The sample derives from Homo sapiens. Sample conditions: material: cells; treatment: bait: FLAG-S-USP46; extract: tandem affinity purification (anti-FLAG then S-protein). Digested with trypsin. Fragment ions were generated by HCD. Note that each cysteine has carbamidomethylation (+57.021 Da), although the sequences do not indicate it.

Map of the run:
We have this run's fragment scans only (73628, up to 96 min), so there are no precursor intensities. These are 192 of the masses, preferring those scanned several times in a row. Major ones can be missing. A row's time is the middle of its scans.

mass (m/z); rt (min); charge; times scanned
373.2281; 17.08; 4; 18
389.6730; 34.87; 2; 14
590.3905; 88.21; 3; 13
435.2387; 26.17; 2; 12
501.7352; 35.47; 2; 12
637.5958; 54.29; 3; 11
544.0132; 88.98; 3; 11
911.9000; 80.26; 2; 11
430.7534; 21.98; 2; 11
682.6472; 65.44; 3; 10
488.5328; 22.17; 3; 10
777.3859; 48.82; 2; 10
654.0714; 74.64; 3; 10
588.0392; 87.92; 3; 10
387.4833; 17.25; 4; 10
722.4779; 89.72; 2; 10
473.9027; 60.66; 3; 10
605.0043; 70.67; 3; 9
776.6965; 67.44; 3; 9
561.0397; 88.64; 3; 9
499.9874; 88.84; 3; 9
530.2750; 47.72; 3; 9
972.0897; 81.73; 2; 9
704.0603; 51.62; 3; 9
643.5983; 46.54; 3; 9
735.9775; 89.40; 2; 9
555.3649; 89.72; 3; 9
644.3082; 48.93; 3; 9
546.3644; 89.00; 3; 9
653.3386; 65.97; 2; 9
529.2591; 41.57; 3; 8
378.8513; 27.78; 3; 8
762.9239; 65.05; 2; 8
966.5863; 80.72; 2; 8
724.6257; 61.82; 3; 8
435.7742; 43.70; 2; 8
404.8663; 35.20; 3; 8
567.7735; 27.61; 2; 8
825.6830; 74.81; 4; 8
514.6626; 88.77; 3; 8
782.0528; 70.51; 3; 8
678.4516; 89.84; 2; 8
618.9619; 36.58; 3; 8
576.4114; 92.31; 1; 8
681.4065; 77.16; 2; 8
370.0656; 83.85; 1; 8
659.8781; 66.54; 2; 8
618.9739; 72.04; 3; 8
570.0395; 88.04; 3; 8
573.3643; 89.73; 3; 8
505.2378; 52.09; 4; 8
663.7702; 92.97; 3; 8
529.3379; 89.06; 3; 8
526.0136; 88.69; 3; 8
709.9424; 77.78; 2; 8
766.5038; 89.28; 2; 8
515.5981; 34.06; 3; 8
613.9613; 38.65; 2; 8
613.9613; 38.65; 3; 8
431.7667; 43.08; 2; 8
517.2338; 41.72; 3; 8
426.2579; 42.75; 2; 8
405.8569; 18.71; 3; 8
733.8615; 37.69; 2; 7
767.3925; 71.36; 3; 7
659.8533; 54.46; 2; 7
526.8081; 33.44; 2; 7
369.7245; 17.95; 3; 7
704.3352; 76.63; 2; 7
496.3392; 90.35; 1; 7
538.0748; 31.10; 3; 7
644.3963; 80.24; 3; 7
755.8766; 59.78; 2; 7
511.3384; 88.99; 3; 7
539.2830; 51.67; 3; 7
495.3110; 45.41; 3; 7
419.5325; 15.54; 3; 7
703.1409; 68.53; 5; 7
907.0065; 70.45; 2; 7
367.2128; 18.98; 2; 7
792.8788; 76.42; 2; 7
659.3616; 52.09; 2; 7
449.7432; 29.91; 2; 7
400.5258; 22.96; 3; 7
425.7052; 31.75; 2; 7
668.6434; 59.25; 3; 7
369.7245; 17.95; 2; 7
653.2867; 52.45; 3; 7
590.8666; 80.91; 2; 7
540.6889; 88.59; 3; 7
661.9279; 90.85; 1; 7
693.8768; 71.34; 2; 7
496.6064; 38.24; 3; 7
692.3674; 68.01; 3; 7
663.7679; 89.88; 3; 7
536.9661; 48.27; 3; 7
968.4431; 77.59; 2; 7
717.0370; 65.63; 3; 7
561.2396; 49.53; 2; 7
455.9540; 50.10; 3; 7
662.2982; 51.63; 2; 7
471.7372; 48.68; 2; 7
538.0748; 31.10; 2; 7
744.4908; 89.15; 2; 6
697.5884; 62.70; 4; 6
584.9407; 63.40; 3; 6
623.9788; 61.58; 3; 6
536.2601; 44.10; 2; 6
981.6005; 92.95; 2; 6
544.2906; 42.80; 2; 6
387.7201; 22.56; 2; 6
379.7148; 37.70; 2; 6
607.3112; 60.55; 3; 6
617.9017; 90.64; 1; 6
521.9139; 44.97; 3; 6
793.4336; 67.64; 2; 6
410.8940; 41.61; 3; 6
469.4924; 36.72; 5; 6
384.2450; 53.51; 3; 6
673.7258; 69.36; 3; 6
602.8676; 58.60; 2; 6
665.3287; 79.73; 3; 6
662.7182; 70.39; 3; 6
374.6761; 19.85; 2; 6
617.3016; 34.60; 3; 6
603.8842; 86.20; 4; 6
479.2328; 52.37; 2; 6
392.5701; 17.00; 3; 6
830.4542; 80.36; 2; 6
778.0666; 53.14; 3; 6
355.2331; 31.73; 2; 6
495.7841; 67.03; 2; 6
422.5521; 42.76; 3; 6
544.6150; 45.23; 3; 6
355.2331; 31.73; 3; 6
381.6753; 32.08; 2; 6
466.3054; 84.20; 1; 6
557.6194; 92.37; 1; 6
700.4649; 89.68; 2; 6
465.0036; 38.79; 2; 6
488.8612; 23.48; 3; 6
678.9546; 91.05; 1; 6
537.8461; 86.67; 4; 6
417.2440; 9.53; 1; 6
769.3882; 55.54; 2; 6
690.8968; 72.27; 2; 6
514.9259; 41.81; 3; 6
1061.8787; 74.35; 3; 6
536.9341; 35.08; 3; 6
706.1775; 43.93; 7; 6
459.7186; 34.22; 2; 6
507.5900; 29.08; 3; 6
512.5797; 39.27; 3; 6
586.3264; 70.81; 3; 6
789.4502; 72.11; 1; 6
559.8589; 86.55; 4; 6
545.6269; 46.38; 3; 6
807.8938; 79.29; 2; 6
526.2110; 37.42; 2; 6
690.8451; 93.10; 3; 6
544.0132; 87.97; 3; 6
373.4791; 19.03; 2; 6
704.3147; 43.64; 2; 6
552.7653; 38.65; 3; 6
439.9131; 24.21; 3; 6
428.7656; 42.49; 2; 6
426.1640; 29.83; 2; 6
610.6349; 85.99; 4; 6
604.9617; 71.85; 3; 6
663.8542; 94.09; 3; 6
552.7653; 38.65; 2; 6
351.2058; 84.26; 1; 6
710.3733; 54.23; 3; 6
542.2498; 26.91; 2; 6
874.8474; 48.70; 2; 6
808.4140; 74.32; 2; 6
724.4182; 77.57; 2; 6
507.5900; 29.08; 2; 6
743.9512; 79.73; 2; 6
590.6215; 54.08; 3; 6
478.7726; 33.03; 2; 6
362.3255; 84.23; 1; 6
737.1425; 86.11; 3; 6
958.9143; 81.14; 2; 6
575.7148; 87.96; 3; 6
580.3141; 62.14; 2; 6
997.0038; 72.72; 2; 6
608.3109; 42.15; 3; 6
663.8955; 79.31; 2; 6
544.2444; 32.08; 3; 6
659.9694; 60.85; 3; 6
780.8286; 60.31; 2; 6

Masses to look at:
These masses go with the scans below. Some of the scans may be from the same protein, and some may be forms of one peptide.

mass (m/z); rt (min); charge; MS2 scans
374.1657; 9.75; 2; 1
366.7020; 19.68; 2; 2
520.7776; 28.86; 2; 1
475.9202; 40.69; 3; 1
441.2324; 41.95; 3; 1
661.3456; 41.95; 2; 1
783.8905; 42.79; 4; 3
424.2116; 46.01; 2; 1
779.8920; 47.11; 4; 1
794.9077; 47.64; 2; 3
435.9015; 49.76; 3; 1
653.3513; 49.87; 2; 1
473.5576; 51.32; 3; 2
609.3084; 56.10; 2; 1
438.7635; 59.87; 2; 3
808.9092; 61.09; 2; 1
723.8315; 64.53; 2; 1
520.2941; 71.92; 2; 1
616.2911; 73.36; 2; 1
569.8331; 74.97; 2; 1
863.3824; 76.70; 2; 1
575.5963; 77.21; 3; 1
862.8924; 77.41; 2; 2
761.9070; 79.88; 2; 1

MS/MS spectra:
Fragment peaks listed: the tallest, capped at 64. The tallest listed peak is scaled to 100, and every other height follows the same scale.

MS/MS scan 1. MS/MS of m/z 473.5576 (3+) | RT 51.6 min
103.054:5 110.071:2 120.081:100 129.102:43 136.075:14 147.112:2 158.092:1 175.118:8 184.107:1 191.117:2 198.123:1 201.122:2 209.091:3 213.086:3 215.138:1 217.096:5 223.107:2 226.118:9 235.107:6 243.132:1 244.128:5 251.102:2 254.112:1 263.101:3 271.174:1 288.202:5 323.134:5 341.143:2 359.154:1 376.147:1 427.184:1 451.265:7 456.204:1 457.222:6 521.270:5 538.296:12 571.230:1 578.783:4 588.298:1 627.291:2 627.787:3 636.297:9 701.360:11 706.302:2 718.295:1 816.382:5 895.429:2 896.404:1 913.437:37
Putative IDs: {"FDDKPDYSYLR": "firm"}
From: Casein kinase I isoform delta (CSNK1D, P48730) (or a close relative)
Fragment ions: [(120.081, "F immonium"), (913.437, "y7"), (136.075, "Y immonium"), (538.296, "y4"), (701.360, "y5"), (636.297, "y10^2"), (175.118, "y1"), (451.265, "y3"), (457.222, "y7^2"), (235.107, "a2"), (521.270, "y8^2"), (244.128, "int DK"), (816.382, "y6"), (288.202, "y2"), (578.783, "y9^2"), (263.101, "b2"), (627.787, "y10-NH3^2"), (213.086, "int PD"), (895.429, "y7-H2O"), (223.107, "int YS-CO"), (627.291, "y10-H2O^2"), (251.102, "int YS"), (718.295, "b6"), (896.404, "y7-NH3"), (456.204, "int DDKP"), (359.154, "int DDK"), (271.174, "y2-NH3"), (158.092, "y1-NH3"), (376.147, "int PDY")]

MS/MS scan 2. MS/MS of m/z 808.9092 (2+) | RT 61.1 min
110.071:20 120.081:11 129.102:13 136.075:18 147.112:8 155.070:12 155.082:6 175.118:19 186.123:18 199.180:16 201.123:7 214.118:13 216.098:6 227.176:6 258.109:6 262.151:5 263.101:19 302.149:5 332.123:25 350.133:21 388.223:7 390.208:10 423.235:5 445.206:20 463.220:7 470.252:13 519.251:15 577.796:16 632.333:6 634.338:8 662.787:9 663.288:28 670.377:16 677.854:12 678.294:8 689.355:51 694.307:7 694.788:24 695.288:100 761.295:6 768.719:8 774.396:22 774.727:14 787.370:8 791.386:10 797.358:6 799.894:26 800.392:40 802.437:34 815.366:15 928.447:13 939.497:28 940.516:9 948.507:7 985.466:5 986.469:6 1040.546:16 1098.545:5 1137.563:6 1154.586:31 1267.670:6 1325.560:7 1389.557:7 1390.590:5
Putative IDs: {"[Formyl]-YASINTHLGIEQSR": "good"}
From: Casein kinase I isoform delta (CSNK1D, P48730) (or a close relative)
Fragment ions: [(689.355, "y6"), (800.392, "precursor-NH3^2"), (802.437, "y7"), (1154.586, "y10"), (939.497, "y8"), (799.894, "precursor-H2O^2"), (332.123, "b3-H2O"), (350.133, "b3"), (110.071, "H immonium"), (445.206, "b4-H2O"), (175.118, "y1"), (263.101, "b2"), (136.075, "Y immonium"), (577.796, "y10^2"), (1040.546, "y9"), (519.251, "y4"), (815.366, "b7"), (928.447, "b8"), (470.252, "y8^2"), (677.854, "y12^2"), (390.208, "y3"), (634.338, "y11^2"), (787.370, "a7"), (463.220, "b4"), (201.123, "int SI"), (797.358, "b7-H2O"), (632.333, "y5"), (1267.670, "y11"), (258.109, "int EQ"), (1137.563, "y10-NH3"), (216.098, "int NT"), (986.469, "b9 isotope"), (985.466, "b9"), (262.151, "y2"), (1098.545, "b10")]

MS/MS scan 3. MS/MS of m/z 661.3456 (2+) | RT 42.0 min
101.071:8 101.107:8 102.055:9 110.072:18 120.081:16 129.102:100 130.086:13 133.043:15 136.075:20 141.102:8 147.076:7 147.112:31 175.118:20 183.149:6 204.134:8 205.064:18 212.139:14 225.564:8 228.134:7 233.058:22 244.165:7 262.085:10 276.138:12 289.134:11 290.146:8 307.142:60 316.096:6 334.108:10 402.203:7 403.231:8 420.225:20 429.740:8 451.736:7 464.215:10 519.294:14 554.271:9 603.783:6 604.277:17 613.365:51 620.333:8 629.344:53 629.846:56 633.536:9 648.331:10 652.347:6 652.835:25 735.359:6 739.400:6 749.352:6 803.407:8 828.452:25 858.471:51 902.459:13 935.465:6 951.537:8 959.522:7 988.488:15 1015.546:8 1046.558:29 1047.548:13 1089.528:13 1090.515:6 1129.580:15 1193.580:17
Putative IDs: {"KM[Oxidation]STPIEVLCK": "firm"}
From: Casein kinase I isoform delta (CSNK1D, P48730) (or a close relative)
Fragment ions: [(129.102, "y1-H2O"), (307.142, "y2"), (629.846, "precursor-CH4SO^2 isotope"), (629.344, "precursor-CH4SO^2"), (858.471, "y7"), (147.112, "y1"), (1046.558, "y9"), (652.835, "precursor-NH3^2"), (420.225, "y3"), (1193.580, "y10"), (133.043, "C(cam) immonium"), (212.139, "b2-CH4SO"), (519.294, "y4"), (130.086, "y1-NH3"), (902.459, "b8"), (276.138, "b2"), (289.134, "y2-H2O"), (464.215, "b4"), (648.331, "y5"), (102.055, "E immonium"), (1015.546, "b9"), (101.107, "a1"), (429.740, "y7^2"), (959.522, "y8"), (402.203, "b7^2"), (451.736, "b8^2"), (652.347, "precursor-H2O^2"), (739.400, "b7-CH4SO")]

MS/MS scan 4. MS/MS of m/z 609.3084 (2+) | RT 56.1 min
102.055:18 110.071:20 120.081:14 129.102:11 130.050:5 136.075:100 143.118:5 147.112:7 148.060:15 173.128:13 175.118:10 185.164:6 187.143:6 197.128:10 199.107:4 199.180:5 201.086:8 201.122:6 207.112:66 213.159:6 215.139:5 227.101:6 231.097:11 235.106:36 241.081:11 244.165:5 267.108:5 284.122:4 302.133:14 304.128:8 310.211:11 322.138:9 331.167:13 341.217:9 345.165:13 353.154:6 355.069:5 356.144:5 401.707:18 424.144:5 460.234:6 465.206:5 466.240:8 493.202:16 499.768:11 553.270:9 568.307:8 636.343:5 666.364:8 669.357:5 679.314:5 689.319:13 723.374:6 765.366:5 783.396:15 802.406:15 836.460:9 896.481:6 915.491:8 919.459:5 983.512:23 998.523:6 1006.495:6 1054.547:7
Putative IDs: {"YASINTHLGIE": "firm"}
From: Casein kinase I isoform delta (CSNK1D, P48730) (or a close relative)
Fragment ions: [(136.075, "Y immonium"), (207.112, "a2"), (235.106, "b2"), (983.512, "y9"), (110.071, "H immonium"), (102.055, "E immonium"), (783.396, "y7"), (148.060, "y1"), (173.128, "int SI-CO"), (322.138, "b3"), (304.128, "b3-H2O"), (466.240, "int INTH"), (568.307, "y5"), (1054.547, "y10"), (353.154, "int NTH"), (896.481, "y8"), (201.122, "int SI"), (669.357, "y6"), (130.050, "y1-H2O")]

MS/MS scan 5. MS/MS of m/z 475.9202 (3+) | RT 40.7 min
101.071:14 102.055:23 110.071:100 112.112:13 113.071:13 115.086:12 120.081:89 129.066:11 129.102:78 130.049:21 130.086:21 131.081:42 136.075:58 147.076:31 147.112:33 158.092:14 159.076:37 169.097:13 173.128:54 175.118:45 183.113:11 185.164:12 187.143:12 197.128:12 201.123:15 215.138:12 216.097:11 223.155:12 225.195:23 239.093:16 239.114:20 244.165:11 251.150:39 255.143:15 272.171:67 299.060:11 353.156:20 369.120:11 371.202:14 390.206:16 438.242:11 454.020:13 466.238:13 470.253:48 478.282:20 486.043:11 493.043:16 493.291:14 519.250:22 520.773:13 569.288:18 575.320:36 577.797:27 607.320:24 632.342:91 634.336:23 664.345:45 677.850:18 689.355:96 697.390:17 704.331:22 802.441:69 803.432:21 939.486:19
Against scan 2, this peptide measures about 191.07 Da lighter. The peaks in common include scan 2's y5, y6, y7, y8, y8^2, y10^2, y11^2 and y12^2.
Putative IDs: {"ASINTHLGIEQSR": "firm"}
From: Casein kinase I isoform delta (CSNK1D, P48730) (or a close relative)
Fragment ions: [(110.071, "H immonium"), (689.355, "y6"), (632.342, "y5"), (802.441, "y7"), (470.253, "y8^2"), (175.118, "y1"), (131.081, "a2"), (159.076, "b2"), (577.797, "y10^2"), (634.336, "y11^2"), (102.055, "E immonium"), (519.250, "y4"), (353.156, "int NTH"), (939.486, "y8"), (677.850, "y12^2"), (569.288, "y10-NH3^2"), (390.206, "y3"), (101.071, "Q immonium"), (158.092, "y1-NH3"), (466.238, "int INTH"), (520.773, "y9^2"), (244.165, "a3")]

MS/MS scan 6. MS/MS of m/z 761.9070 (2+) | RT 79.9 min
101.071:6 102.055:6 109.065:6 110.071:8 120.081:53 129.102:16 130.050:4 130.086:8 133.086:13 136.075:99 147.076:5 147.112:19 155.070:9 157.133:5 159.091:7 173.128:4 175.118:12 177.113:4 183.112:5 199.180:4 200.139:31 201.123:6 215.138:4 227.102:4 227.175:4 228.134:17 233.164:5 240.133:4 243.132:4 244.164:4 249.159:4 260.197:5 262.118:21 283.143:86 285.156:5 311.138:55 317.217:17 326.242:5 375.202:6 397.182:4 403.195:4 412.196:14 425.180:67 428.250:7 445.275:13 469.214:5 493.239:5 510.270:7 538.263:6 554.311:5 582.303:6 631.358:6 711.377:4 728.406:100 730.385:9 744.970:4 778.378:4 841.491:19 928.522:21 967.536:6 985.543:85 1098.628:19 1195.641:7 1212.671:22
Putative IDs: {"YFNLGSLPWQGLK": "firm"}
From: Casein kinase I isoform delta (CSNK1D, P48730) (or a close relative)
Fragment ions: [(728.406, "y6"), (136.075, "Y immonium"), (283.143, "a2"), (985.543, "y9"), (425.180, "b3"), (311.138, "b2"), (120.081, "F immonium"), (200.139, "int NL-CO"), (1212.671, "y11"), (928.522, "y8"), (262.118, "int FN"), (147.112, "y1"), (1098.628, "y10"), (841.491, "y7"), (228.134, "int NL"), (317.217, "y3"), (129.102, "y1-H2O"), (412.196, "int PWQ"), (445.275, "y4"), (130.086, "y1-NH3"), (510.270, "a4"), (159.091, "W immonium"), (428.250, "y4-NH3"), (1195.641, "y11-NH3"), (631.358, "y5"), (101.071, "Q immonium"), (582.303, "int PWQGL"), (538.263, "b4"), (201.123, "int SL"), (375.202, "int FNL"), (967.536, "y9-H2O"), (183.112, "int SL-H2O"), (260.197, "y2"), (285.156, "int NLG"), (711.377, "y6-NH3"), (397.182, "a3"), (173.128, "int SL-CO"), (778.378, "b7-NH3")]

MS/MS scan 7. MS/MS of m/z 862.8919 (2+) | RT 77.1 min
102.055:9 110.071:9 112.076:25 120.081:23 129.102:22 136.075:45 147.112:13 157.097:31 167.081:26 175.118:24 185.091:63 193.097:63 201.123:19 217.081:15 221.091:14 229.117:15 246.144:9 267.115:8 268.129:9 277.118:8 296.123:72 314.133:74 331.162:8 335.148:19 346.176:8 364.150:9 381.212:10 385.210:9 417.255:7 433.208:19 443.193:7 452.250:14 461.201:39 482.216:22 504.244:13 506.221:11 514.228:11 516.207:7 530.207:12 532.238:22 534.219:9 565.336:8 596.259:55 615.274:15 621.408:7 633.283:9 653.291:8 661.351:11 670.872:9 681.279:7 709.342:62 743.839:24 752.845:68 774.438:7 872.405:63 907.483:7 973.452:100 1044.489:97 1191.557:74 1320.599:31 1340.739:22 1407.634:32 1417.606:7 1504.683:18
Putative IDs: {"GYPSEFATYLNFCR": "firm"}
From: Casein kinase I isoform delta (CSNK1D, P48730)
Fragment ions: [(973.452, "y7"), (1044.489, "y8"), (314.133, "int PSE"), (1191.557, "y9"), (296.123, "int PSE-H2O"), (752.845, "y12^2"), (872.405, "y6"), (193.097, "a2"), (185.091, "int PS"), (709.342, "y5"), (596.259, "y4"), (136.075, "Y immonium"), (461.201, "int PSEF"), (1407.634, "y11"), (157.097, "int PS-CO"), (1320.599, "y10"), (167.081, "int PS-H2O"), (175.118, "y1"), (743.839, "y12-H2O^2"), (120.081, "F immonium"), (482.216, "y3"), (532.238, "int PSEFA"), (335.148, "y2"), (1504.683, "y12"), (217.081, "int SE"), (221.091, "b2"), (506.221, "a5"), (364.150, "int SEF"), (534.219, "b5"), (633.283, "int PSEFAT"), (102.055, "E immonium"), (653.291, "a6"), (277.118, "int EF"), (516.207, "b5-H2O"), (681.279, "b6")]

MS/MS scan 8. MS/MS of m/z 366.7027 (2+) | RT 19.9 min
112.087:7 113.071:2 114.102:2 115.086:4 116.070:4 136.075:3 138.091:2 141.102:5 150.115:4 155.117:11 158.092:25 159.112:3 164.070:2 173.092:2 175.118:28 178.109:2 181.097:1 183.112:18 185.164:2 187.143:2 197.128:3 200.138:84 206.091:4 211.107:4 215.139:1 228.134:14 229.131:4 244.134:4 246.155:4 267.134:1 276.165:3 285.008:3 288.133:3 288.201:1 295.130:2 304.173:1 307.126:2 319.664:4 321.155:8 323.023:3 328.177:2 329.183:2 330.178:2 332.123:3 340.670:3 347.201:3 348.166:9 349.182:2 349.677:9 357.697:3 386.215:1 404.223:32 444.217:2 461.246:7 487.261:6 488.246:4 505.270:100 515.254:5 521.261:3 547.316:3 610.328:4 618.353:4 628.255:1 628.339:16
Putative IDs: {"NLTGTAR": "good"}
From: Casein kinase I isoform delta (CSNK1D, P48730) (or a close relative)
Fragment ions: [(505.270, "y5"), (200.138, "a2"), (404.223, "y4"), (175.118, "y1"), (158.092, "y1-NH3"), (228.134, "b2"), (112.087, "R-NH3 immonium"), (487.261, "y5-H2O"), (618.353, "y6"), (211.107, "b2-NH3"), (246.155, "y2"), (244.134, "y5-H2O^2"), (488.246, "y5-NH3"), (229.131, "y2-NH3"), (347.201, "y3"), (197.128, "int LT-H2O"), (357.697, "precursor-H2O^2"), (329.183, "b3"), (173.092, "int TA"), (187.143, "int LT-CO"), (330.178, "y3-NH3"), (215.139, "int LT"), (386.215, "y4-H2O")]

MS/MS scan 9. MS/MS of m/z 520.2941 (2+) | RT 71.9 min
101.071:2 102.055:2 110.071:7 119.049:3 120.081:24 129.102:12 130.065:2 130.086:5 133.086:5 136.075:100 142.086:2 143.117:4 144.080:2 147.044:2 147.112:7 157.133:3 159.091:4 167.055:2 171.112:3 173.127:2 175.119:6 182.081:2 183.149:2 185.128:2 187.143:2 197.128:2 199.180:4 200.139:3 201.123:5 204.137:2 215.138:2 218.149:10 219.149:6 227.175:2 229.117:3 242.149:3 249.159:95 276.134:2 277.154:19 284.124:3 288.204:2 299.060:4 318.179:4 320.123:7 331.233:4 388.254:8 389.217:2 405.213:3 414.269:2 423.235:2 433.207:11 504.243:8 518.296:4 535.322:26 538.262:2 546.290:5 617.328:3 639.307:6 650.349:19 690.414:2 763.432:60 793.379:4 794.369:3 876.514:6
Putative IDs: {"YIIDFGLAK": "firm"}
From: Casein kinase I isoform delta (CSNK1D, P48730) (or a close relative)
Fragment ions: [(136.075, "Y immonium"), (249.159, "a2"), (763.432, "y7"), (535.322, "y5"), (120.081, "F immonium"), (650.349, "y6"), (277.154, "b2"), (129.102, "y1-H2O"), (433.207, "int IDFG"), (218.149, "y2"), (388.254, "y4"), (147.112, "y1"), (320.123, "int DFG"), (876.514, "y8"), (130.086, "y1-NH3"), (201.123, "y2-NH3"), (518.296, "y5-NH3"), (318.179, "int FGL"), (143.117, "int GL-CO"), (331.233, "y3"), (199.180, "int II-CO"), (229.117, "int ID"), (242.149, "int GLA"), (157.133, "int LA-CO"), (171.112, "int GL"), (200.139, "y2-H2O"), (185.128, "int LA"), (389.217, "int FGLA"), (227.175, "int II")]

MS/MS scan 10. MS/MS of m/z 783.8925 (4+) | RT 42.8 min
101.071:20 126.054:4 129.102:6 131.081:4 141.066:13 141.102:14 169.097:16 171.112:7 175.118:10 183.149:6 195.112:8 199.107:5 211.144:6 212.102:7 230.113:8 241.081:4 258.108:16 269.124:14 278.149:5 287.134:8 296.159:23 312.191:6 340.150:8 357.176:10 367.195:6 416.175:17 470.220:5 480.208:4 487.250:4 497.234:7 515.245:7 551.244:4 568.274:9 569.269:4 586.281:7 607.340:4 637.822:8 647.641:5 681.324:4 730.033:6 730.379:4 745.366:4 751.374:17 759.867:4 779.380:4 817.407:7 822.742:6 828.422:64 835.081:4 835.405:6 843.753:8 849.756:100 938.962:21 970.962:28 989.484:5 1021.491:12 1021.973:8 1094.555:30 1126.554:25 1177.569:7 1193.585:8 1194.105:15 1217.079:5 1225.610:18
Putative IDs: {"GTQEVAPPTPLTPTSHTANTSPRPVSGM[Oxidation]ER": "good"}
From: Casein kinase I isoform delta (CSNK1D, P48730)
Fragment ions: [(849.756, "y24^3"), (1094.555, "y21-CH4SO^2"), (970.962, "y18^2"), (1126.554, "y21^2"), (296.159, "int PPT"), (938.962, "y18-CH4SO^2"), (101.071, "Q immonium"), (1225.610, "y23^2"), (416.175, "b4"), (751.374, "y21^3"), (169.097, "int AP"), (258.108, "int QE"), (141.102, "int AP-CO"), (269.124, "b3-H2O"), (141.066, "b2-H2O"), (1021.491, "y19^2"), (175.118, "y1"), (357.176, "int QEV"), (568.274, "b6-H2O"), (230.113, "int TQ"), (195.112, "int PP"), (287.134, "b3"), (586.281, "b6"), (212.102, "int TQ-H2O"), (497.234, "b5-H2O"), (171.112, "int VA"), (515.245, "b5"), (817.407, "y23^3"), (211.144, "int PL"), (312.191, "int TPL"), (367.195, "int APPT"), (183.149, "int PL-CO"), (199.107, "int PT"), (278.149, "int PPT-H2O"), (647.641, "y18^3"), (989.484, "y19-CH4SO^2"), (131.081, "a2"), (681.324, "y19^3"), (487.250, "a5"), (607.340, "int PPTPLT"), (759.867, "y14^2"), (779.380, "precursor-H2O^4")]

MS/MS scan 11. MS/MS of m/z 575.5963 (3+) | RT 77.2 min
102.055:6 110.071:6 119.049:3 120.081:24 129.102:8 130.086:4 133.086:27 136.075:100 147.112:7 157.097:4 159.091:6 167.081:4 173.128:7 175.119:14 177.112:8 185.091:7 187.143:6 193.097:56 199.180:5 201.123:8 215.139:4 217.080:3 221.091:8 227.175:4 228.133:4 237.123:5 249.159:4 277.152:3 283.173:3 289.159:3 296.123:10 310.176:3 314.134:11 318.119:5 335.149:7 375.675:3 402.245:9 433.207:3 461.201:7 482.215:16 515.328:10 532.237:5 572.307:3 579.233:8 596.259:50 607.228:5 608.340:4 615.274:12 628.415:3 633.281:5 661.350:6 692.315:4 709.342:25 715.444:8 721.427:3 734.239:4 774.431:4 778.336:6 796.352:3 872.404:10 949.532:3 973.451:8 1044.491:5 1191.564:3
The same neutral mass as scan 7, in a different charge state and at about the same time. Shared peaks include scan 7's y2, y3, y4, y5, y6, y7, y8 and y9.
Putative IDs: {"GYPSEFATYLNFCR": "firm"}
From: Casein kinase I isoform delta (CSNK1D, P48730)
Fragment ions: [(136.075, "Y immonium"), (193.097, "a2"), (596.259, "y4"), (709.342, "y5"), (120.081, "F immonium"), (482.215, "y3"), (175.119, "y1"), (314.134, "int PSE"), (872.404, "y6"), (296.123, "int PSE-H2O"), (973.451, "y7"), (221.091, "b2"), (579.233, "y4-NH3"), (335.149, "y2"), (461.201, "int PSEF"), (185.091, "int PS"), (102.055, "E immonium"), (532.237, "int PSEFA"), (633.281, "int PSEFAT"), (1044.491, "y8"), (318.119, "y2-NH3"), (157.097, "int PS-CO"), (228.133, "int LN"), (167.081, "int PS-H2O"), (249.159, "int YL-CO"), (692.315, "y5-NH3"), (217.080, "int SE"), (1191.564, "y9"), (277.152, "int YL")]

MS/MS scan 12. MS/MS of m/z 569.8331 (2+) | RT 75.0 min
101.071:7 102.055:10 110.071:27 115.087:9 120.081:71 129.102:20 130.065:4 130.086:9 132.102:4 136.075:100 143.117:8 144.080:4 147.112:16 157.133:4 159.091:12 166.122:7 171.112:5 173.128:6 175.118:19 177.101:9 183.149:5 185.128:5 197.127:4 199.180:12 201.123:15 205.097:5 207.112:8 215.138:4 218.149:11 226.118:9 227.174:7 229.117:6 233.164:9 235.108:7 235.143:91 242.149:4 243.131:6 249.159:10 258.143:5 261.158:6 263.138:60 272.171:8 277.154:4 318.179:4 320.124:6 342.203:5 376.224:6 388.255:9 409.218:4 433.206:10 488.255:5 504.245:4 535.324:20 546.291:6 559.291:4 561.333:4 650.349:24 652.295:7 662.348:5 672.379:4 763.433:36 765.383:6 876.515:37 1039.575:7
Relative to scan 9, this peptide measures about 99.08 Da heavier. Recurring here: scan 9's y1, y2, y4, y5, y6, y7 and y8. Moved by the same mass: scan 9's b2 to 376.224 (b3 here).
Putative IDs: {"VYIIDFGLAK": "firm"}
From: Casein kinase I isoform delta (CSNK1D, P48730) (or a close relative)
Fragment ions: [(136.075, "Y immonium"), (235.143, "a2"), (120.081, "F immonium"), (263.138, "b2"), (876.515, "y8"), (763.433, "y7"), (650.349, "y6"), (129.102, "y1-H2O"), (535.324, "y5"), (147.112, "y1"), (201.123, "y2-NH3"), (199.180, "int II-CO"), (218.149, "y2"), (249.159, "int YI-CO"), (433.206, "int IDFG"), (177.101, "int FG-CO"), (130.086, "y1-NH3"), (388.255, "y4"), (143.117, "int GL-CO"), (1039.575, "y9"), (227.174, "int II"), (320.124, "int DFG"), (229.117, "int ID"), (376.224, "b3"), (185.128, "int LA"), (171.112, "int GL"), (342.203, "int IID"), (205.097, "int FG"), (318.179, "int FGL"), (157.133, "int LA-CO"), (242.149, "int GLA"), (277.154, "int YI")]

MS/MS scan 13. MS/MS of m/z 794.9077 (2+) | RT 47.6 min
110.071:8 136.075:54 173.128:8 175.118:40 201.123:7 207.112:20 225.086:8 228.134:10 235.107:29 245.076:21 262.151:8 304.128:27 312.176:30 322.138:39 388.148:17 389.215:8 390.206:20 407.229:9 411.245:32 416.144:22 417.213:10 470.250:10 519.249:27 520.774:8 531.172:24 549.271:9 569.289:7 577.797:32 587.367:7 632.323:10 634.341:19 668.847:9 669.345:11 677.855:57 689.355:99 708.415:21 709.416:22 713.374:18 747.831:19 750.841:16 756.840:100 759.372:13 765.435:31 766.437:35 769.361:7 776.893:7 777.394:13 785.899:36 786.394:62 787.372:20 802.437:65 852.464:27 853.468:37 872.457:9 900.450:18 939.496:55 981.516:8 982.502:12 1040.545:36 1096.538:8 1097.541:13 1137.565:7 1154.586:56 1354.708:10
Relative to scan 2, the neutral mass is about 28.00 Da lighter. Recurring here: scan 2's y7, y8, y8^2, y9, y10, y10^2, y11^2 and y12^2. Shifted by that mass: that scan's b3 to 322.138, b7 to 787.372, b8 to 900.450.
Putative IDs: {"YASINTHLGIEQSR": "firm"}
From: Casein kinase I isoform delta (CSNK1D, P48730) (or a close relative)
Fragment ions: [(689.355, "y6"), (802.437, "y7"), (786.394, "precursor-NH3^2"), (677.855, "y12^2"), (1154.586, "y10"), (939.496, "y8"), (136.075, "Y immonium"), (175.118, "y1"), (322.138, "b3"), (785.899, "precursor-H2O^2"), (1040.545, "y9"), (577.797, "y10^2"), (235.107, "b2"), (519.249, "y4"), (304.128, "b3-H2O"), (787.372, "b7"), (390.206, "y3"), (207.112, "a2"), (634.341, "y11^2"), (900.450, "b8"), (713.374, "y13^2"), (759.372, "a7"), (669.345, "y12-NH3^2"), (470.250, "y8^2"), (228.134, "int IN"), (417.213, "b4-H2O"), (1354.708, "y12"), (872.457, "a8"), (668.847, "y12-H2O^2"), (549.271, "b5"), (262.151, "y2"), (520.774, "y9^2"), (110.071, "H immonium"), (173.128, "int SI-CO"), (769.361, "b7-H2O"), (1137.565, "y10-NH3"), (201.123, "int SI"), (569.289, "y10-NH3^2")]

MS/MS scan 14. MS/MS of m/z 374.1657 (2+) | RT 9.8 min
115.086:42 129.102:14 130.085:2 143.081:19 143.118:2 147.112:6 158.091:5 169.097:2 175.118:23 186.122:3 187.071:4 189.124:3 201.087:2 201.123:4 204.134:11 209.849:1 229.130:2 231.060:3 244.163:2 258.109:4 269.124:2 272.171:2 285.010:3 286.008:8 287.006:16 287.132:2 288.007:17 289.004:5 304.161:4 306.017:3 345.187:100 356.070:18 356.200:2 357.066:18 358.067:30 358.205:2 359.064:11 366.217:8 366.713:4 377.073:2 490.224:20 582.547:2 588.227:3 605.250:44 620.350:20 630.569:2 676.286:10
Putative IDs: {"AADDAER": "firm"}
From: Casein kinase I isoform delta (CSNK1D, P48730)
Fragment ions: [(605.250, "y5"), (115.086, "a2"), (175.118, "y1"), (490.224, "y4"), (143.081, "b2"), (676.286, "y6"), (158.091, "y1-NH3"), (304.161, "y2"), (258.109, "b3"), (588.227, "y5-NH3"), (287.132, "y2-NH3")]

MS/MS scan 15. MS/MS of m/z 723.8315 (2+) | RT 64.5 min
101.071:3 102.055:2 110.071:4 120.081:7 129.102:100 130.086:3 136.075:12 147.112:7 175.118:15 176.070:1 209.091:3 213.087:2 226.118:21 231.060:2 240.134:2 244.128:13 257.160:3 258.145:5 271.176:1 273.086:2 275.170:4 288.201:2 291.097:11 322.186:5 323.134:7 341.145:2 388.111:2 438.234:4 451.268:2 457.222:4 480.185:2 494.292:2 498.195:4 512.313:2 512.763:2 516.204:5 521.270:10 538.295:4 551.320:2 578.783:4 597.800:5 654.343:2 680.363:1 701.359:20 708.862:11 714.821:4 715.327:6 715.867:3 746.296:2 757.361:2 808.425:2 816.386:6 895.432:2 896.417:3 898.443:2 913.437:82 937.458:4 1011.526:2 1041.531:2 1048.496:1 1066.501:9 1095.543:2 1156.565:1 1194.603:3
Compared with scan 1, this peptide measures about 28.00 Da heavier. Recurring here: that scan's y3, y4, y5, y6, y7, y7^2, y8^2 and y9^2. Shifted by that mass: scan 1's b2 to 291.097, b6 to 746.296.
Putative IDs: {"[Formyl]-FDDKPDYSYLR": "good"}
From: Casein kinase I isoform delta (CSNK1D, P48730) (or a close relative)
Fragment ions: [(913.437, "y7"), (701.359, "y5"), (175.118, "y1"), (244.128, "int DK"), (136.075, "Y immonium"), (291.097, "b2"), (521.270, "y8^2"), (120.081, "F immonium"), (816.386, "y6"), (715.327, "precursor-H2O^2 isotope"), (516.204, "b4-H2O"), (457.222, "y7^2"), (578.783, "y9^2"), (714.821, "precursor-H2O^2"), (538.295, "y4"), (896.417, "y7-NH3"), (288.201, "y2"), (273.086, "b2-H2O"), (213.087, "int PD"), (1041.531, "y8"), (895.432, "y7-H2O"), (231.060, "int DD"), (451.268, "y3"), (388.111, "b3-H2O"), (746.296, "b6"), (1156.565, "y9"), (271.176, "y2-NH3"), (176.070, "b1")]

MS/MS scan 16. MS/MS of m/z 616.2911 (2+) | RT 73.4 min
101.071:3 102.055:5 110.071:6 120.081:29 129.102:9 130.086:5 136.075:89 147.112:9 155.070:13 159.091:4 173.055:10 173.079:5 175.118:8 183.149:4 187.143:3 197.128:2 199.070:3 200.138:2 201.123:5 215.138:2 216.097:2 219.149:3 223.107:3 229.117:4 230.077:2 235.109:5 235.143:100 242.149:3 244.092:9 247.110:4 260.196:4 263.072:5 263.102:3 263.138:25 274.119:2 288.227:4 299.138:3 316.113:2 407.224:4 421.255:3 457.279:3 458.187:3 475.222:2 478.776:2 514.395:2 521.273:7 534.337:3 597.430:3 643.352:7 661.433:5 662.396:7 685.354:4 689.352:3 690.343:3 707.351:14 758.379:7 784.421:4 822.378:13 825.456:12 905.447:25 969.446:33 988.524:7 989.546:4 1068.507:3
Putative IDs: {"YVFDWNM[Oxidation]LK": "firm"}
From: Casein kinase I isoform delta (CSNK1D, P48730) (or a close relative)
Fragment ions: [(235.143, "a2"), (136.075, "Y immonium"), (969.446, "y7"), (120.081, "F immonium"), (263.138, "b2"), (905.447, "y7-CH4SO"), (707.351, "y5"), (822.378, "y6"), (129.102, "y1-H2O"), (147.112, "y1"), (758.379, "y6-CH4SO"), (643.352, "y5-CH4SO"), (521.273, "y4"), (130.086, "y1-NH3"), (159.091, "W immonium"), (260.196, "y2"), (1068.507, "y8"), (263.102, "int FD")]

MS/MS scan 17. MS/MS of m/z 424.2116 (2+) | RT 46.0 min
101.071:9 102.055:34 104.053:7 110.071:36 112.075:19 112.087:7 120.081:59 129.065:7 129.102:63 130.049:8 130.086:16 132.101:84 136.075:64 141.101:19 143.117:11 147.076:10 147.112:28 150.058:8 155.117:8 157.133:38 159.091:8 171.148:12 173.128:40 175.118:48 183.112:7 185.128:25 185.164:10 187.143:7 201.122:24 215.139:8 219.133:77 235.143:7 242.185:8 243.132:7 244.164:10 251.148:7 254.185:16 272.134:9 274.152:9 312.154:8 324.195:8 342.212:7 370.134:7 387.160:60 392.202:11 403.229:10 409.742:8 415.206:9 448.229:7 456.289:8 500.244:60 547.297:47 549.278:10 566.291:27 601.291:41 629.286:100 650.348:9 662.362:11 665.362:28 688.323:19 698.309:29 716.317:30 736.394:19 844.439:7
Putative IDs: {"RDDLESL": "good"}
From: Casein kinase I isoform delta (CSNK1D, P48730) (or a close relative)
Fragment ions: [(629.286, "b5"), (132.101, "y1"), (219.133, "y2"), (387.160, "b3"), (500.244, "b4"), (601.291, "a5"), (102.055, "E immonium"), (716.317, "b6"), (698.309, "b6-H2O"), (201.122, "y2-H2O"), (688.323, "a6"), (415.206, "precursor-H2O^2"), (272.134, "b2"), (112.087, "R-NH3 immonium"), (370.134, "b3-NH3")]

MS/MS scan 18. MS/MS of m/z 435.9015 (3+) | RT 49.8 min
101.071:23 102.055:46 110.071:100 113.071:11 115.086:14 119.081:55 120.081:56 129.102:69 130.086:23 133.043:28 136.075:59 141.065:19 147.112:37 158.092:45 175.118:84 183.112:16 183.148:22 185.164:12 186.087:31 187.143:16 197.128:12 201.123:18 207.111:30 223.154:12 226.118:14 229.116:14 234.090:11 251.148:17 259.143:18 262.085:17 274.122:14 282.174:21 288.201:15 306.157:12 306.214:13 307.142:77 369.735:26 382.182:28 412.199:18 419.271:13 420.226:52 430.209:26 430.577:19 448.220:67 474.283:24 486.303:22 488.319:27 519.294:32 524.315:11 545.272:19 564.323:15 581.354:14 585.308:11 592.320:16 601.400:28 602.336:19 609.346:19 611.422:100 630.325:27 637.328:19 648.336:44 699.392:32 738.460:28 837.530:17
Relative to scan 3, the neutral mass is about 15.99 Da lighter. The peaks in common include scan 3's y1, y2, y3, y4 and y5. Moved by the same mass: that scan's b4 to 448.220.
Putative IDs: {"KMSTPIEVLCK": "firm"}
From: Casein kinase I isoform delta (CSNK1D, P48730) (or a close relative)
Fragment ions: [(307.142, "y2"), (129.102, "y1-H2O"), (448.220, "b4"), (420.226, "y3"), (102.055, "E immonium"), (648.336, "y5"), (147.112, "y1"), (519.294, "y4"), (133.043, "C(cam) immonium"), (630.325, "y5-H2O"), (430.209, "b4-H2O"), (130.086, "y1-NH3"), (545.272, "b5")]
Likely interfering peptide: NAGQVVHLTLVR, 3+, precursor 436.26. Ions: y1 175.118, b2 186.087, y4 488.319, y5 601.400, y6 738.460, y7 837.530

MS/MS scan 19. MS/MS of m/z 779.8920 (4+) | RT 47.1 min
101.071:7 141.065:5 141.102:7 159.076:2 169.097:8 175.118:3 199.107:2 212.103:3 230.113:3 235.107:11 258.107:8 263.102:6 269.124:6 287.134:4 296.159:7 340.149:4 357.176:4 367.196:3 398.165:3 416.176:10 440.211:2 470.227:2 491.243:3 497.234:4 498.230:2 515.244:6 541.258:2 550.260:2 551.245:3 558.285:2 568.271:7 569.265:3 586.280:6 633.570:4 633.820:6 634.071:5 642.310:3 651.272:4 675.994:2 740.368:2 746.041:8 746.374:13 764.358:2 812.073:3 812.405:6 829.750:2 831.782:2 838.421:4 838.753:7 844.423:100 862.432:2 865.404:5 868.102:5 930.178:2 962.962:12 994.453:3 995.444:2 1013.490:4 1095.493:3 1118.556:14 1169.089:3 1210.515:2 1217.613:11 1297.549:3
Compared with scan 10, this peptide measures about 16.00 Da lighter. Shared peaks include that scan's b3, b4, b5, b6 and y1. Moved by the same mass, divided by the ion's charge: that scan's y18^2 to 962.962, y18^3 to 642.310, y19^2 to 1013.490, y19^3 to 675.994, y21^2 to 1118.556.
Putative IDs: {"GTQEVAPPTPLTPTSHTANTSPRPVSGMER": "good"}
From: Casein kinase I isoform delta (CSNK1D, P48730)
Fragment ions: [(844.423, "y24^3"), (1118.556, "y21^2"), (746.374, "y21^3 isotope"), (962.962, "y18^2"), (1217.613, "y23^2"), (416.176, "b4"), (746.041, "y21^3"), (258.107, "int QE"), (169.097, "int AP"), (296.159, "int PPT"), (141.102, "int AP-CO"), (101.071, "Q immonium"), (568.271, "b6-H2O"), (515.244, "b5"), (586.280, "b6"), (812.405, "y23^3 isotope"), (269.124, "b3-H2O"), (141.065, "b2-H2O"), (868.102, "y25^3"), (287.134, "b3"), (1013.490, "y19^2"), (357.176, "int QEV"), (497.234, "b5-H2O"), (812.073, "y23^3"), (175.118, "y1"), (230.113, "int TQ"), (367.196, "int APPT"), (1169.089, "y22^2"), (398.165, "b4-H2O"), (642.310, "y18^3"), (212.103, "int TQ-H2O"), (740.368, "y28^4"), (675.994, "y19^3"), (558.285, "y10^2"), (159.076, "b2"), (199.107, "int PT")]

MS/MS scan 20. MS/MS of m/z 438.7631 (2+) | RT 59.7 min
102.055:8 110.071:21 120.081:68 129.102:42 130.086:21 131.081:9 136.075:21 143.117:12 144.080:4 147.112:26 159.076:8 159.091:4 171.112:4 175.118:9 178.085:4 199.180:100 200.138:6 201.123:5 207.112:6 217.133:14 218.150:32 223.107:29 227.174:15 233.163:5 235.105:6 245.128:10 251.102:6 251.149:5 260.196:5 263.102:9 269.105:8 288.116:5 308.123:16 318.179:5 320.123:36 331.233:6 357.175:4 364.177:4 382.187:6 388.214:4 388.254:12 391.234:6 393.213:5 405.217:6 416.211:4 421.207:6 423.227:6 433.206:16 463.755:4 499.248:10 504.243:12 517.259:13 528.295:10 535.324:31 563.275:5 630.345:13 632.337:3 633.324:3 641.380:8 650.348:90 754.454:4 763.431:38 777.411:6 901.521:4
Relative to scan 9, the neutral mass is about 163.06 Da lighter. The peaks in common include that scan's y1, y2, y3, y4, y5, y6 and y7.
Putative IDs: {"IIDFGLAK": "good"}
From: Casein kinase I isoform delta (CSNK1D, P48730) (or a close relative)
Fragment ions: [(199.180, "a2"), (650.348, "y6"), (120.081, "F immonium"), (129.102, "y1-H2O"), (763.431, "y7"), (320.123, "int DFG"), (218.150, "y2"), (535.324, "y5"), (147.112, "y1"), (130.086, "y1-NH3"), (433.206, "int IDFG"), (227.174, "b2"), (388.254, "y4"), (143.117, "int GL-CO"), (263.102, "int DF"), (200.138, "y2-H2O"), (331.233, "y3"), (235.105, "int DF-CO"), (318.179, "int FGL"), (201.123, "y2-NH3"), (171.112, "int GL"), (633.324, "y6-NH3"), (632.337, "y6-H2O")]

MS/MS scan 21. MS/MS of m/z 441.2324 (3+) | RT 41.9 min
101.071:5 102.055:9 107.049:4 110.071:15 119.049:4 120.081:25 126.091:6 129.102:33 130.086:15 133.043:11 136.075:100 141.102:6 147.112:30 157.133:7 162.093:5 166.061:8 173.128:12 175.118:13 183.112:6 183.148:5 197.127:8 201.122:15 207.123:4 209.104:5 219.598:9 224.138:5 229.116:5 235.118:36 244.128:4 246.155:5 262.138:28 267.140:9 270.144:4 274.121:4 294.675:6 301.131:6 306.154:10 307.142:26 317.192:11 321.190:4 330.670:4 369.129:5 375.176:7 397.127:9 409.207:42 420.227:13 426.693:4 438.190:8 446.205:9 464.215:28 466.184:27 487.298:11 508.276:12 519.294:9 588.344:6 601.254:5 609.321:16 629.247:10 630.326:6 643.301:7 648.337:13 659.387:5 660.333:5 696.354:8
Same neutral mass as scan 3, in a different charge state and at about the same time. The peaks in common include scan 3's b4, y1, y2, y3, y4 and y5.
Putative IDs: {"KM[Oxidation]STPIEVLCK": "firm"}
From: Casein kinase I isoform delta (CSNK1D, P48730) (or a close relative)
Fragment ions: [(129.102, "y1-H2O"), (147.112, "y1"), (464.215, "b4"), (307.142, "y2"), (130.086, "y1-NH3"), (420.227, "y3"), (648.337, "y5"), (508.276, "b9^2"), (133.043, "C(cam) immonium"), (446.205, "b4-H2O"), (519.294, "y4"), (102.055, "E immonium"), (630.326, "y5-H2O")]

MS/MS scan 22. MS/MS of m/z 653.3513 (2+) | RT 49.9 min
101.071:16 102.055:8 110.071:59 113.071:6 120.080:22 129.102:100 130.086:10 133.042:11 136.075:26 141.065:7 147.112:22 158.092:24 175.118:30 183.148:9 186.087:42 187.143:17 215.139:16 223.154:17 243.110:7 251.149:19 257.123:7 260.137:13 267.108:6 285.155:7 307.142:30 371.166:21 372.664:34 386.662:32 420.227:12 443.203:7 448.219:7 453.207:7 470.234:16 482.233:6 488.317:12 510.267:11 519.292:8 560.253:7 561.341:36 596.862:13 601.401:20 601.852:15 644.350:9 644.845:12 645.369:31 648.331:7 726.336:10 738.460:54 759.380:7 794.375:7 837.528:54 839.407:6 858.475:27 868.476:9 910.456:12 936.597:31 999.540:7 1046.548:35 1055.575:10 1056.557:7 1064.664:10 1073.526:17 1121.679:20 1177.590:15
The same neutral mass as scan 18, in a different charge state and at about the same time. The peaks in common include scan 18's b4, y1, y2, y3, y4 and y5.
Putative IDs: {"KMSTPIEVLCK": "firm"}
From: Casein kinase I isoform delta (CSNK1D, P48730) (or a close relative)
Fragment ions: [(129.102, "y1-H2O"), (1046.548, "y9"), (307.142, "y2"), (858.475, "y7"), (147.112, "y1"), (1177.590, "y10"), (260.137, "b2"), (420.227, "y3"), (133.042, "C(cam) immonium"), (130.086, "y1-NH3"), (102.055, "E immonium"), (519.292, "y4"), (999.540, "b9"), (448.219, "b4"), (648.331, "y5")]
Likely interfering peptide: NAGQVVHLTLVR, 2+, precursor 653.88. Ions: y1 175.118, b2 186.087, b3 243.110, b4 371.166, b5 470.234, y4 488.317, y5 601.401, y6 738.460, y7 837.528, y8 936.597, y10 1121.679

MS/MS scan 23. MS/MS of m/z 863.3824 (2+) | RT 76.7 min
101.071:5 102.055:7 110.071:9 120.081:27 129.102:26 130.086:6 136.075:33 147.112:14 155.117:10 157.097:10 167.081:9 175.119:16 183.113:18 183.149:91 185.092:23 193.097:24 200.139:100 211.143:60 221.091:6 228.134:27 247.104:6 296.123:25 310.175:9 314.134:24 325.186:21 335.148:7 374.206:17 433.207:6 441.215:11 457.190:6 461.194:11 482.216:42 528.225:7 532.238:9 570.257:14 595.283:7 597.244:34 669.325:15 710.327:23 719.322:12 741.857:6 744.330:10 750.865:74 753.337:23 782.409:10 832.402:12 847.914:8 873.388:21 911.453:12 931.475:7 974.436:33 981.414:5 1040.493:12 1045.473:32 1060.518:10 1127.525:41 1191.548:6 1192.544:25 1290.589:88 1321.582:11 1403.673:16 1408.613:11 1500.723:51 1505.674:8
Compared with scan 7, the neutral mass is about 0.98 Da heavier. Shared peaks include that scan's b2, y1, y2 and y3. Moved by the same mass: that scan's y4 to 597.244, y5 to 710.327, y6 to 873.388, y7 to 974.436, y8 to 1045.473.
Putative IDs: {"GYPSEFATYLN[Deamidated]FCR": "firm"}
From: Casein kinase I isoform delta (CSNK1D, P48730)
Fragment ions: [(482.216, "y3"), (597.244, "y4"), (136.075, "Y immonium"), (974.436, "y7"), (1045.473, "y8"), (120.081, "F immonium"), (1192.544, "y9"), (296.123, "int PSE-H2O"), (314.134, "int PSE"), (193.097, "a2"), (753.337, "y12^2"), (710.327, "y5"), (873.388, "y6"), (175.119, "y1"), (1408.613, "y11"), (1321.582, "y10"), (744.330, "y12-H2O^2"), (532.238, "int PSEFA"), (1505.674, "y12"), (102.055, "E immonium"), (335.148, "y2"), (221.091, "b2")]

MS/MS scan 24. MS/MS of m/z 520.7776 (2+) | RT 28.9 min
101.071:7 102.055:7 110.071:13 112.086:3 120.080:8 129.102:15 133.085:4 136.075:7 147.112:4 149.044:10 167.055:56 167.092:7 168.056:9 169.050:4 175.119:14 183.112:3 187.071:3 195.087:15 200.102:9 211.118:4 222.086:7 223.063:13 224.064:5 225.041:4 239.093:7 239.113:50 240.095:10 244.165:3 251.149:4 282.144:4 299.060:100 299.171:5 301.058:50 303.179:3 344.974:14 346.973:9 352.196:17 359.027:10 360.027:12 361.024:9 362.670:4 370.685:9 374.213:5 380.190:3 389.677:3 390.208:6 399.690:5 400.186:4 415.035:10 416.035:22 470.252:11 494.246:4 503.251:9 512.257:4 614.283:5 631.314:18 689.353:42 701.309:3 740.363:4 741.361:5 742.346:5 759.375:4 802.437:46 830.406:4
Relative to scan 5, this peptide measures about 385.20 Da lighter. Recurring here: scan 5's y1, y3, y6, y7 and y8^2.
Putative IDs: {"THLGIEQSR": "firm"}
From: Casein kinase I isoform delta (CSNK1D, P48730) (or a close relative)
Fragment ions: [(239.113, "b2"), (802.437, "y7"), (689.353, "y6"), (352.196, "b3"), (175.119, "y1"), (110.071, "H immonium"), (470.252, "y8^2"), (101.071, "Q immonium"), (102.055, "E immonium"), (390.208, "y3"), (211.118, "a2"), (512.257, "precursor-NH3^2"), (112.086, "R-NH3 immonium")]

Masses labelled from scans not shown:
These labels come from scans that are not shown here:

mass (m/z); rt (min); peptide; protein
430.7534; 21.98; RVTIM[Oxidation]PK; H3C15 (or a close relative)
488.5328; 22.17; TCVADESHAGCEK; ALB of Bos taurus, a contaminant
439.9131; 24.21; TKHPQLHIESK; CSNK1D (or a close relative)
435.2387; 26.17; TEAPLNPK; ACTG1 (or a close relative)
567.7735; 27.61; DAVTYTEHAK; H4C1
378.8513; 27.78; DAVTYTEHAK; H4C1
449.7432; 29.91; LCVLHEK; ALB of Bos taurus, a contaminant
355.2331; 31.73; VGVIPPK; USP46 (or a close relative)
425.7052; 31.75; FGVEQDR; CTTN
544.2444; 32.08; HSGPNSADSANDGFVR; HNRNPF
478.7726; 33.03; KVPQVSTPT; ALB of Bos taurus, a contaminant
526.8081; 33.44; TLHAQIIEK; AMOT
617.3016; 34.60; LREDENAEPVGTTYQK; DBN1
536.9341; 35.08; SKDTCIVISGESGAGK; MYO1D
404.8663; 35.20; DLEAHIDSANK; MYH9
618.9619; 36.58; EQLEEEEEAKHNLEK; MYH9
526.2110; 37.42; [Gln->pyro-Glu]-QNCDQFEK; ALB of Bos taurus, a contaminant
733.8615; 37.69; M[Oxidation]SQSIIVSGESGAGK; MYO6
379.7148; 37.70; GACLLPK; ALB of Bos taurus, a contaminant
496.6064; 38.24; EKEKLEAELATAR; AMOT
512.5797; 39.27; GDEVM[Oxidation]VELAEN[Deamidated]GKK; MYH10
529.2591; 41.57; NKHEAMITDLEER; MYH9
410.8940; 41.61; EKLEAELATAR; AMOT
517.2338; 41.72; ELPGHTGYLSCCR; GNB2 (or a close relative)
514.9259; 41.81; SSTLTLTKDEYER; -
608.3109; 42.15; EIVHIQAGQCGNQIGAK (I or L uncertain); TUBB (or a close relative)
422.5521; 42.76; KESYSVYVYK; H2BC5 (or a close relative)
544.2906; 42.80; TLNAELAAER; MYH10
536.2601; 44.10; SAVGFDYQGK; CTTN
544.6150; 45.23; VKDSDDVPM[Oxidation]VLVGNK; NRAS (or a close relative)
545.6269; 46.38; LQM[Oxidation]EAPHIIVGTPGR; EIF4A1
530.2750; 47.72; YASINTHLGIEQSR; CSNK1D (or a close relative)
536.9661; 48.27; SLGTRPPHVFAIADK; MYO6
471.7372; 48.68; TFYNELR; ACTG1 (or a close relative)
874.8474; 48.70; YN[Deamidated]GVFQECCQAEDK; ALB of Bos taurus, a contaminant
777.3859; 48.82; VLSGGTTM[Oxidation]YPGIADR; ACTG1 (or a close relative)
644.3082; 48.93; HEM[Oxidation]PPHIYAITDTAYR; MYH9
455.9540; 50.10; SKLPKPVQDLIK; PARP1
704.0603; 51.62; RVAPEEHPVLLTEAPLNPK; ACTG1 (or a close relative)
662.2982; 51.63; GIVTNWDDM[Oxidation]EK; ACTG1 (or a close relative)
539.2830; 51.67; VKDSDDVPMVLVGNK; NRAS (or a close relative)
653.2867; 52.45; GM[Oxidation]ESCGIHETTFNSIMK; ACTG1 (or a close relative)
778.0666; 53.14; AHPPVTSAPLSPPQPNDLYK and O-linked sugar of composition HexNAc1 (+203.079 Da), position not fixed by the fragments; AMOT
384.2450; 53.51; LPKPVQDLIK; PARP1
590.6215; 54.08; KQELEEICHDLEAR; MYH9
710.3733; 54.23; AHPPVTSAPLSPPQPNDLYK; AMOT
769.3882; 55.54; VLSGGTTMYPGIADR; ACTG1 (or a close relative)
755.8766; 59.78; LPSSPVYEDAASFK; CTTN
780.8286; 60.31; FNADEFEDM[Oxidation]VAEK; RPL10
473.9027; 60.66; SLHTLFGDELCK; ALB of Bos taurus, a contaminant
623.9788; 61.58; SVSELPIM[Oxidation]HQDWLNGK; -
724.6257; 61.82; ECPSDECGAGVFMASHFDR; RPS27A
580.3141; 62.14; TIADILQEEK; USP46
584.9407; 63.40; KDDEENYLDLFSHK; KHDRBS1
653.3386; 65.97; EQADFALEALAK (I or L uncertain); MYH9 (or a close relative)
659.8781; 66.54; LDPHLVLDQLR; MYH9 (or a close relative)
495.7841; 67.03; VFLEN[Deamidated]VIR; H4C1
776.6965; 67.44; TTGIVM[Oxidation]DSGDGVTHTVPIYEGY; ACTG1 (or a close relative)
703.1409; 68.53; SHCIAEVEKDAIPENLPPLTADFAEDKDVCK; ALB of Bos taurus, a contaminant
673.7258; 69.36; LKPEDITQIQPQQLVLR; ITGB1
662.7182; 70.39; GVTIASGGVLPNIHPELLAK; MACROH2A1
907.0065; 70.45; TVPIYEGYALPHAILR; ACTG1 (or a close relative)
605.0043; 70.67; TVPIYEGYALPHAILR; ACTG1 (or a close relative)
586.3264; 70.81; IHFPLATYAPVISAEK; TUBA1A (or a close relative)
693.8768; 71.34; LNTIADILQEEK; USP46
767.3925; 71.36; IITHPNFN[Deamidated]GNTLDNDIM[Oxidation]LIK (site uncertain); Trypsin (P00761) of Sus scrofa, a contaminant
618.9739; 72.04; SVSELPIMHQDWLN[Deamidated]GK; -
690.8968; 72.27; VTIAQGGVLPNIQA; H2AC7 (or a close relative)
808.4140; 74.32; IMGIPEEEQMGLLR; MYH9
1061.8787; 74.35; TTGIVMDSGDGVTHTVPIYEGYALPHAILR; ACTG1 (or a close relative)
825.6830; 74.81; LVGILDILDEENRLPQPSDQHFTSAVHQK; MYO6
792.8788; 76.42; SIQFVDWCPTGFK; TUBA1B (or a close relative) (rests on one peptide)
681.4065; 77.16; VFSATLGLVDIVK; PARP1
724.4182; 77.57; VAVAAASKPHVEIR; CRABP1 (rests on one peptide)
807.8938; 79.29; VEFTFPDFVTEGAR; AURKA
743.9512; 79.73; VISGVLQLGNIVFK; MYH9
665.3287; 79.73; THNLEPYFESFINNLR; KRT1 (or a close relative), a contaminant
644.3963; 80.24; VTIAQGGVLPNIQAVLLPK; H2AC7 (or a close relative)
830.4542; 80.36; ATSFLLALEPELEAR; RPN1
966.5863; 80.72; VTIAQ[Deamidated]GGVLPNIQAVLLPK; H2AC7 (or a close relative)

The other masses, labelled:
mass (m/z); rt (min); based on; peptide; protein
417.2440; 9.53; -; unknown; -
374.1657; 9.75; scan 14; AADDAER; CSNK1D
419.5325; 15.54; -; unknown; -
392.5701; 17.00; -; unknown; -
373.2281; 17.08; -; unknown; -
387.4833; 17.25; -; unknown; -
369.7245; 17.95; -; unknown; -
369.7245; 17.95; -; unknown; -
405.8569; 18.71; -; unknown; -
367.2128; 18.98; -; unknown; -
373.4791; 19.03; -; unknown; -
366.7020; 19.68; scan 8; NLTGTAR; CSNK1D (or a close relative)
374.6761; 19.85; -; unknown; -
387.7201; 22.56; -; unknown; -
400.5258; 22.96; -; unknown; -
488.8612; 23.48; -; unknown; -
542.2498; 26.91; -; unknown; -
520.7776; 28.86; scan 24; THLGIEQSR; CSNK1D (or a close relative)
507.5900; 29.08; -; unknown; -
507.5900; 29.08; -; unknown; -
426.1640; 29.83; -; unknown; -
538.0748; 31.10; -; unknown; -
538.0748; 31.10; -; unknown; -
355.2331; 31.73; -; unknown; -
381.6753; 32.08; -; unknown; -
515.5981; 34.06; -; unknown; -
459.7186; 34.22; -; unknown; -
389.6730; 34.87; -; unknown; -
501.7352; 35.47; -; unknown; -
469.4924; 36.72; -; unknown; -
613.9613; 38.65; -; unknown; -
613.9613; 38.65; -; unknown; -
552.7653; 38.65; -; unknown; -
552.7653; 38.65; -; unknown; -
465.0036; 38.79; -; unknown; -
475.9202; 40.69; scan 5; ASINTHLGIEQSR; CSNK1D (or a close relative)
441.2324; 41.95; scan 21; KM[Oxidation]STPIEVLCK; CSNK1D (or a close relative)
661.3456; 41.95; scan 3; KM[Oxidation]STPIEVLCK; CSNK1D (or a close relative)
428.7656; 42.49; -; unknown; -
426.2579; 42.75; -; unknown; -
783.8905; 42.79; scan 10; GTQEVAPPTPLTPTSHTANTSPRPVSGM[Oxidation]ER; CSNK1D
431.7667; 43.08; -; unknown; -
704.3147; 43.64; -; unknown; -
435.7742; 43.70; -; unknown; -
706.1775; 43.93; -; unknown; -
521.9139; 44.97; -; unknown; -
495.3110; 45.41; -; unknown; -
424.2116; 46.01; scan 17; RDDLESL; CSNK1D (or a close relative)
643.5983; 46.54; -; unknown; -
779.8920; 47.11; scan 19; GTQEVAPPTPLTPTSHTANTSPRPVSGMER; CSNK1D
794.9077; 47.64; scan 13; YASINTHLGIEQSR; CSNK1D (or a close relative)
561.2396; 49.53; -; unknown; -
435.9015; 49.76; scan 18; KMSTPIEVLCK; CSNK1D (or a close relative)
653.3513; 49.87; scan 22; KMSTPIEVLCK; CSNK1D (or a close relative)
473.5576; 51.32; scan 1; FDDKPDYSYLR; CSNK1D (or a close relative)
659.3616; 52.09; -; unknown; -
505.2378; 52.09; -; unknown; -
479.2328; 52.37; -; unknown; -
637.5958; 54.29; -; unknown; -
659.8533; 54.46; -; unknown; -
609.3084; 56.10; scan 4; YASINTHLGIE; CSNK1D (or a close relative)
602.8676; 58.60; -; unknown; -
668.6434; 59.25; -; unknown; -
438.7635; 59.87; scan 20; IIDFGLAK; CSNK1D (or a close relative)
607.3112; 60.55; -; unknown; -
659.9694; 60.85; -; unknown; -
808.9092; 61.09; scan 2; [Formyl]-YASINTHLGIEQSR; CSNK1D (or a close relative)
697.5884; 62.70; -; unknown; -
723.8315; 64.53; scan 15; [Formyl]-FDDKPDYSYLR; CSNK1D (or a close relative)
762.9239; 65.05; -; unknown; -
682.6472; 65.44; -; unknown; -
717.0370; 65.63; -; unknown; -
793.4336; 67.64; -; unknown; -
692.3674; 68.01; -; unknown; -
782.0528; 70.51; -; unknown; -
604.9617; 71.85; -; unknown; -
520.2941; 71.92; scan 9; YIIDFGLAK; CSNK1D (or a close relative)
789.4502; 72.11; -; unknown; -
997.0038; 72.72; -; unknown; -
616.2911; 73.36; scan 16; YVFDWNM[Oxidation]LK; CSNK1D (or a close relative)
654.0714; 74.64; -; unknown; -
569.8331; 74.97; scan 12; VYIIDFGLAK; CSNK1D (or a close relative)
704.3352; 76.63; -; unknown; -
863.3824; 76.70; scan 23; GYPSEFATYLN[Deamidated]FCR; CSNK1D
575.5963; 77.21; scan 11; GYPSEFATYLNFCR; CSNK1D
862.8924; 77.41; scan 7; GYPSEFATYLNFCR; CSNK1D
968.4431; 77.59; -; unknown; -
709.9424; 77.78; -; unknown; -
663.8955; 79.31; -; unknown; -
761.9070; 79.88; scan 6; YFNLGSLPWQGLK; CSNK1D (or a close relative)
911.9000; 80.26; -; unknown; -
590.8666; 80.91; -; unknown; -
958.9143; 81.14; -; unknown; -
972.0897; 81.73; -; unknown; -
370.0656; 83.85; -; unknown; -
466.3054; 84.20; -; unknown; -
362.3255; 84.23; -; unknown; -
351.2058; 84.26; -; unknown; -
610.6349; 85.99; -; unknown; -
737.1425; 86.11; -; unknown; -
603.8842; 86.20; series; probably an ethoxylated polymer, in a series 44.026 Da apart in neutral mass; -
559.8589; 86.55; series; probably an ethoxylated polymer, in a series 44.026 Da apart in neutral mass; -
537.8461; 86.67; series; probably an ethoxylated polymer, in a series 44.026 Da apart in neutral mass; -
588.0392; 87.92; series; probably an ethoxylated polymer, in a series 44.026 Da apart in neutral mass; -
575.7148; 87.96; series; probably an ethoxylated polymer, in a series 44.026 Da apart in neutral mass; -
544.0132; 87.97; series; probably an ethoxylated polymer, in a series 44.026 Da apart in neutral mass; -
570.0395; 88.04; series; probably an ethoxylated polymer, in a series 44.026 Da apart in neutral mass; -
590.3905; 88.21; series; probably an ethoxylated polymer, in a series 44.026 Da apart in neutral mass; -
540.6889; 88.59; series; probably an ethoxylated polymer, in a series 44.026 Da apart in neutral mass; -
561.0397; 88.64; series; probably an ethoxylated polymer, in a series 44.026 Da apart in neutral mass; -
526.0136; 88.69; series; probably an ethoxylated polymer, in a series 44.026 Da apart in neutral mass; -
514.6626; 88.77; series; probably an ethoxylated polymer, in a series 44.026 Da apart in neutral mass; -
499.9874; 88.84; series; probably an ethoxylated polymer, in a series 44.026 Da apart in neutral mass; -
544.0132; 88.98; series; probably an ethoxylated polymer, in a series 44.026 Da apart in neutral mass; -
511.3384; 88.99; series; probably an ethoxylated polymer, in a series 44.026 Da apart in neutral mass; -
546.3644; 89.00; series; probably an ethoxylated polymer, in a series 44.026 Da apart in neutral mass; -
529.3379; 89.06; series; probably an ethoxylated polymer, in a series 44.026 Da apart in neutral mass; -
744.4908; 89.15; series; probably an ethoxylated polymer, in a series 44.026 Da apart in neutral mass; -
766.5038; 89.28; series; probably an ethoxylated polymer, in a series 44.026 Da apart in neutral mass; -
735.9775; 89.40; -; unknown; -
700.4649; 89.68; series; probably an ethoxylated polymer, in a series 44.026 Da apart in neutral mass; -
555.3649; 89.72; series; probably an ethoxylated polymer, in a series 44.026 Da apart in neutral mass; -
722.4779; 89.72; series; probably an ethoxylated polymer, in a series 44.026 Da apart in neutral mass; -
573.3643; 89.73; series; probably an ethoxylated polymer, in a series 44.026 Da apart in neutral mass; -
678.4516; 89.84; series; probably an ethoxylated polymer, in a series 44.026 Da apart in neutral mass; -
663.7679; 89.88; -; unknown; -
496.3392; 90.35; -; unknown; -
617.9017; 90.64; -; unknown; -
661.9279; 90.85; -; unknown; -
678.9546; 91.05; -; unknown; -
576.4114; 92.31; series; probably an ethoxylated polymer, in a series 44.026 Da apart in neutral mass; -
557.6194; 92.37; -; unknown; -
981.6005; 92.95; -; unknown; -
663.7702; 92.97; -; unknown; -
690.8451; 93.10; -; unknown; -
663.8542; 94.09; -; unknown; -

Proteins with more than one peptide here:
- Scans 1, 2, 3, 4, 5, 6, 7, 8, 9, 10, 11, 12, 13, 14, 15, 16, 17, 18, 19, 20, 21, 22, 23 and 24: 16 peptides of Casein kinase I isoform delta (CSNK1D, P48730). These scans cover residues 145-154, 172-199, 205-217, 232-256, 260-270, 286-294, 300-306 and 336-365 of its 415 residues. 13 of the peptides could also come from a close relative.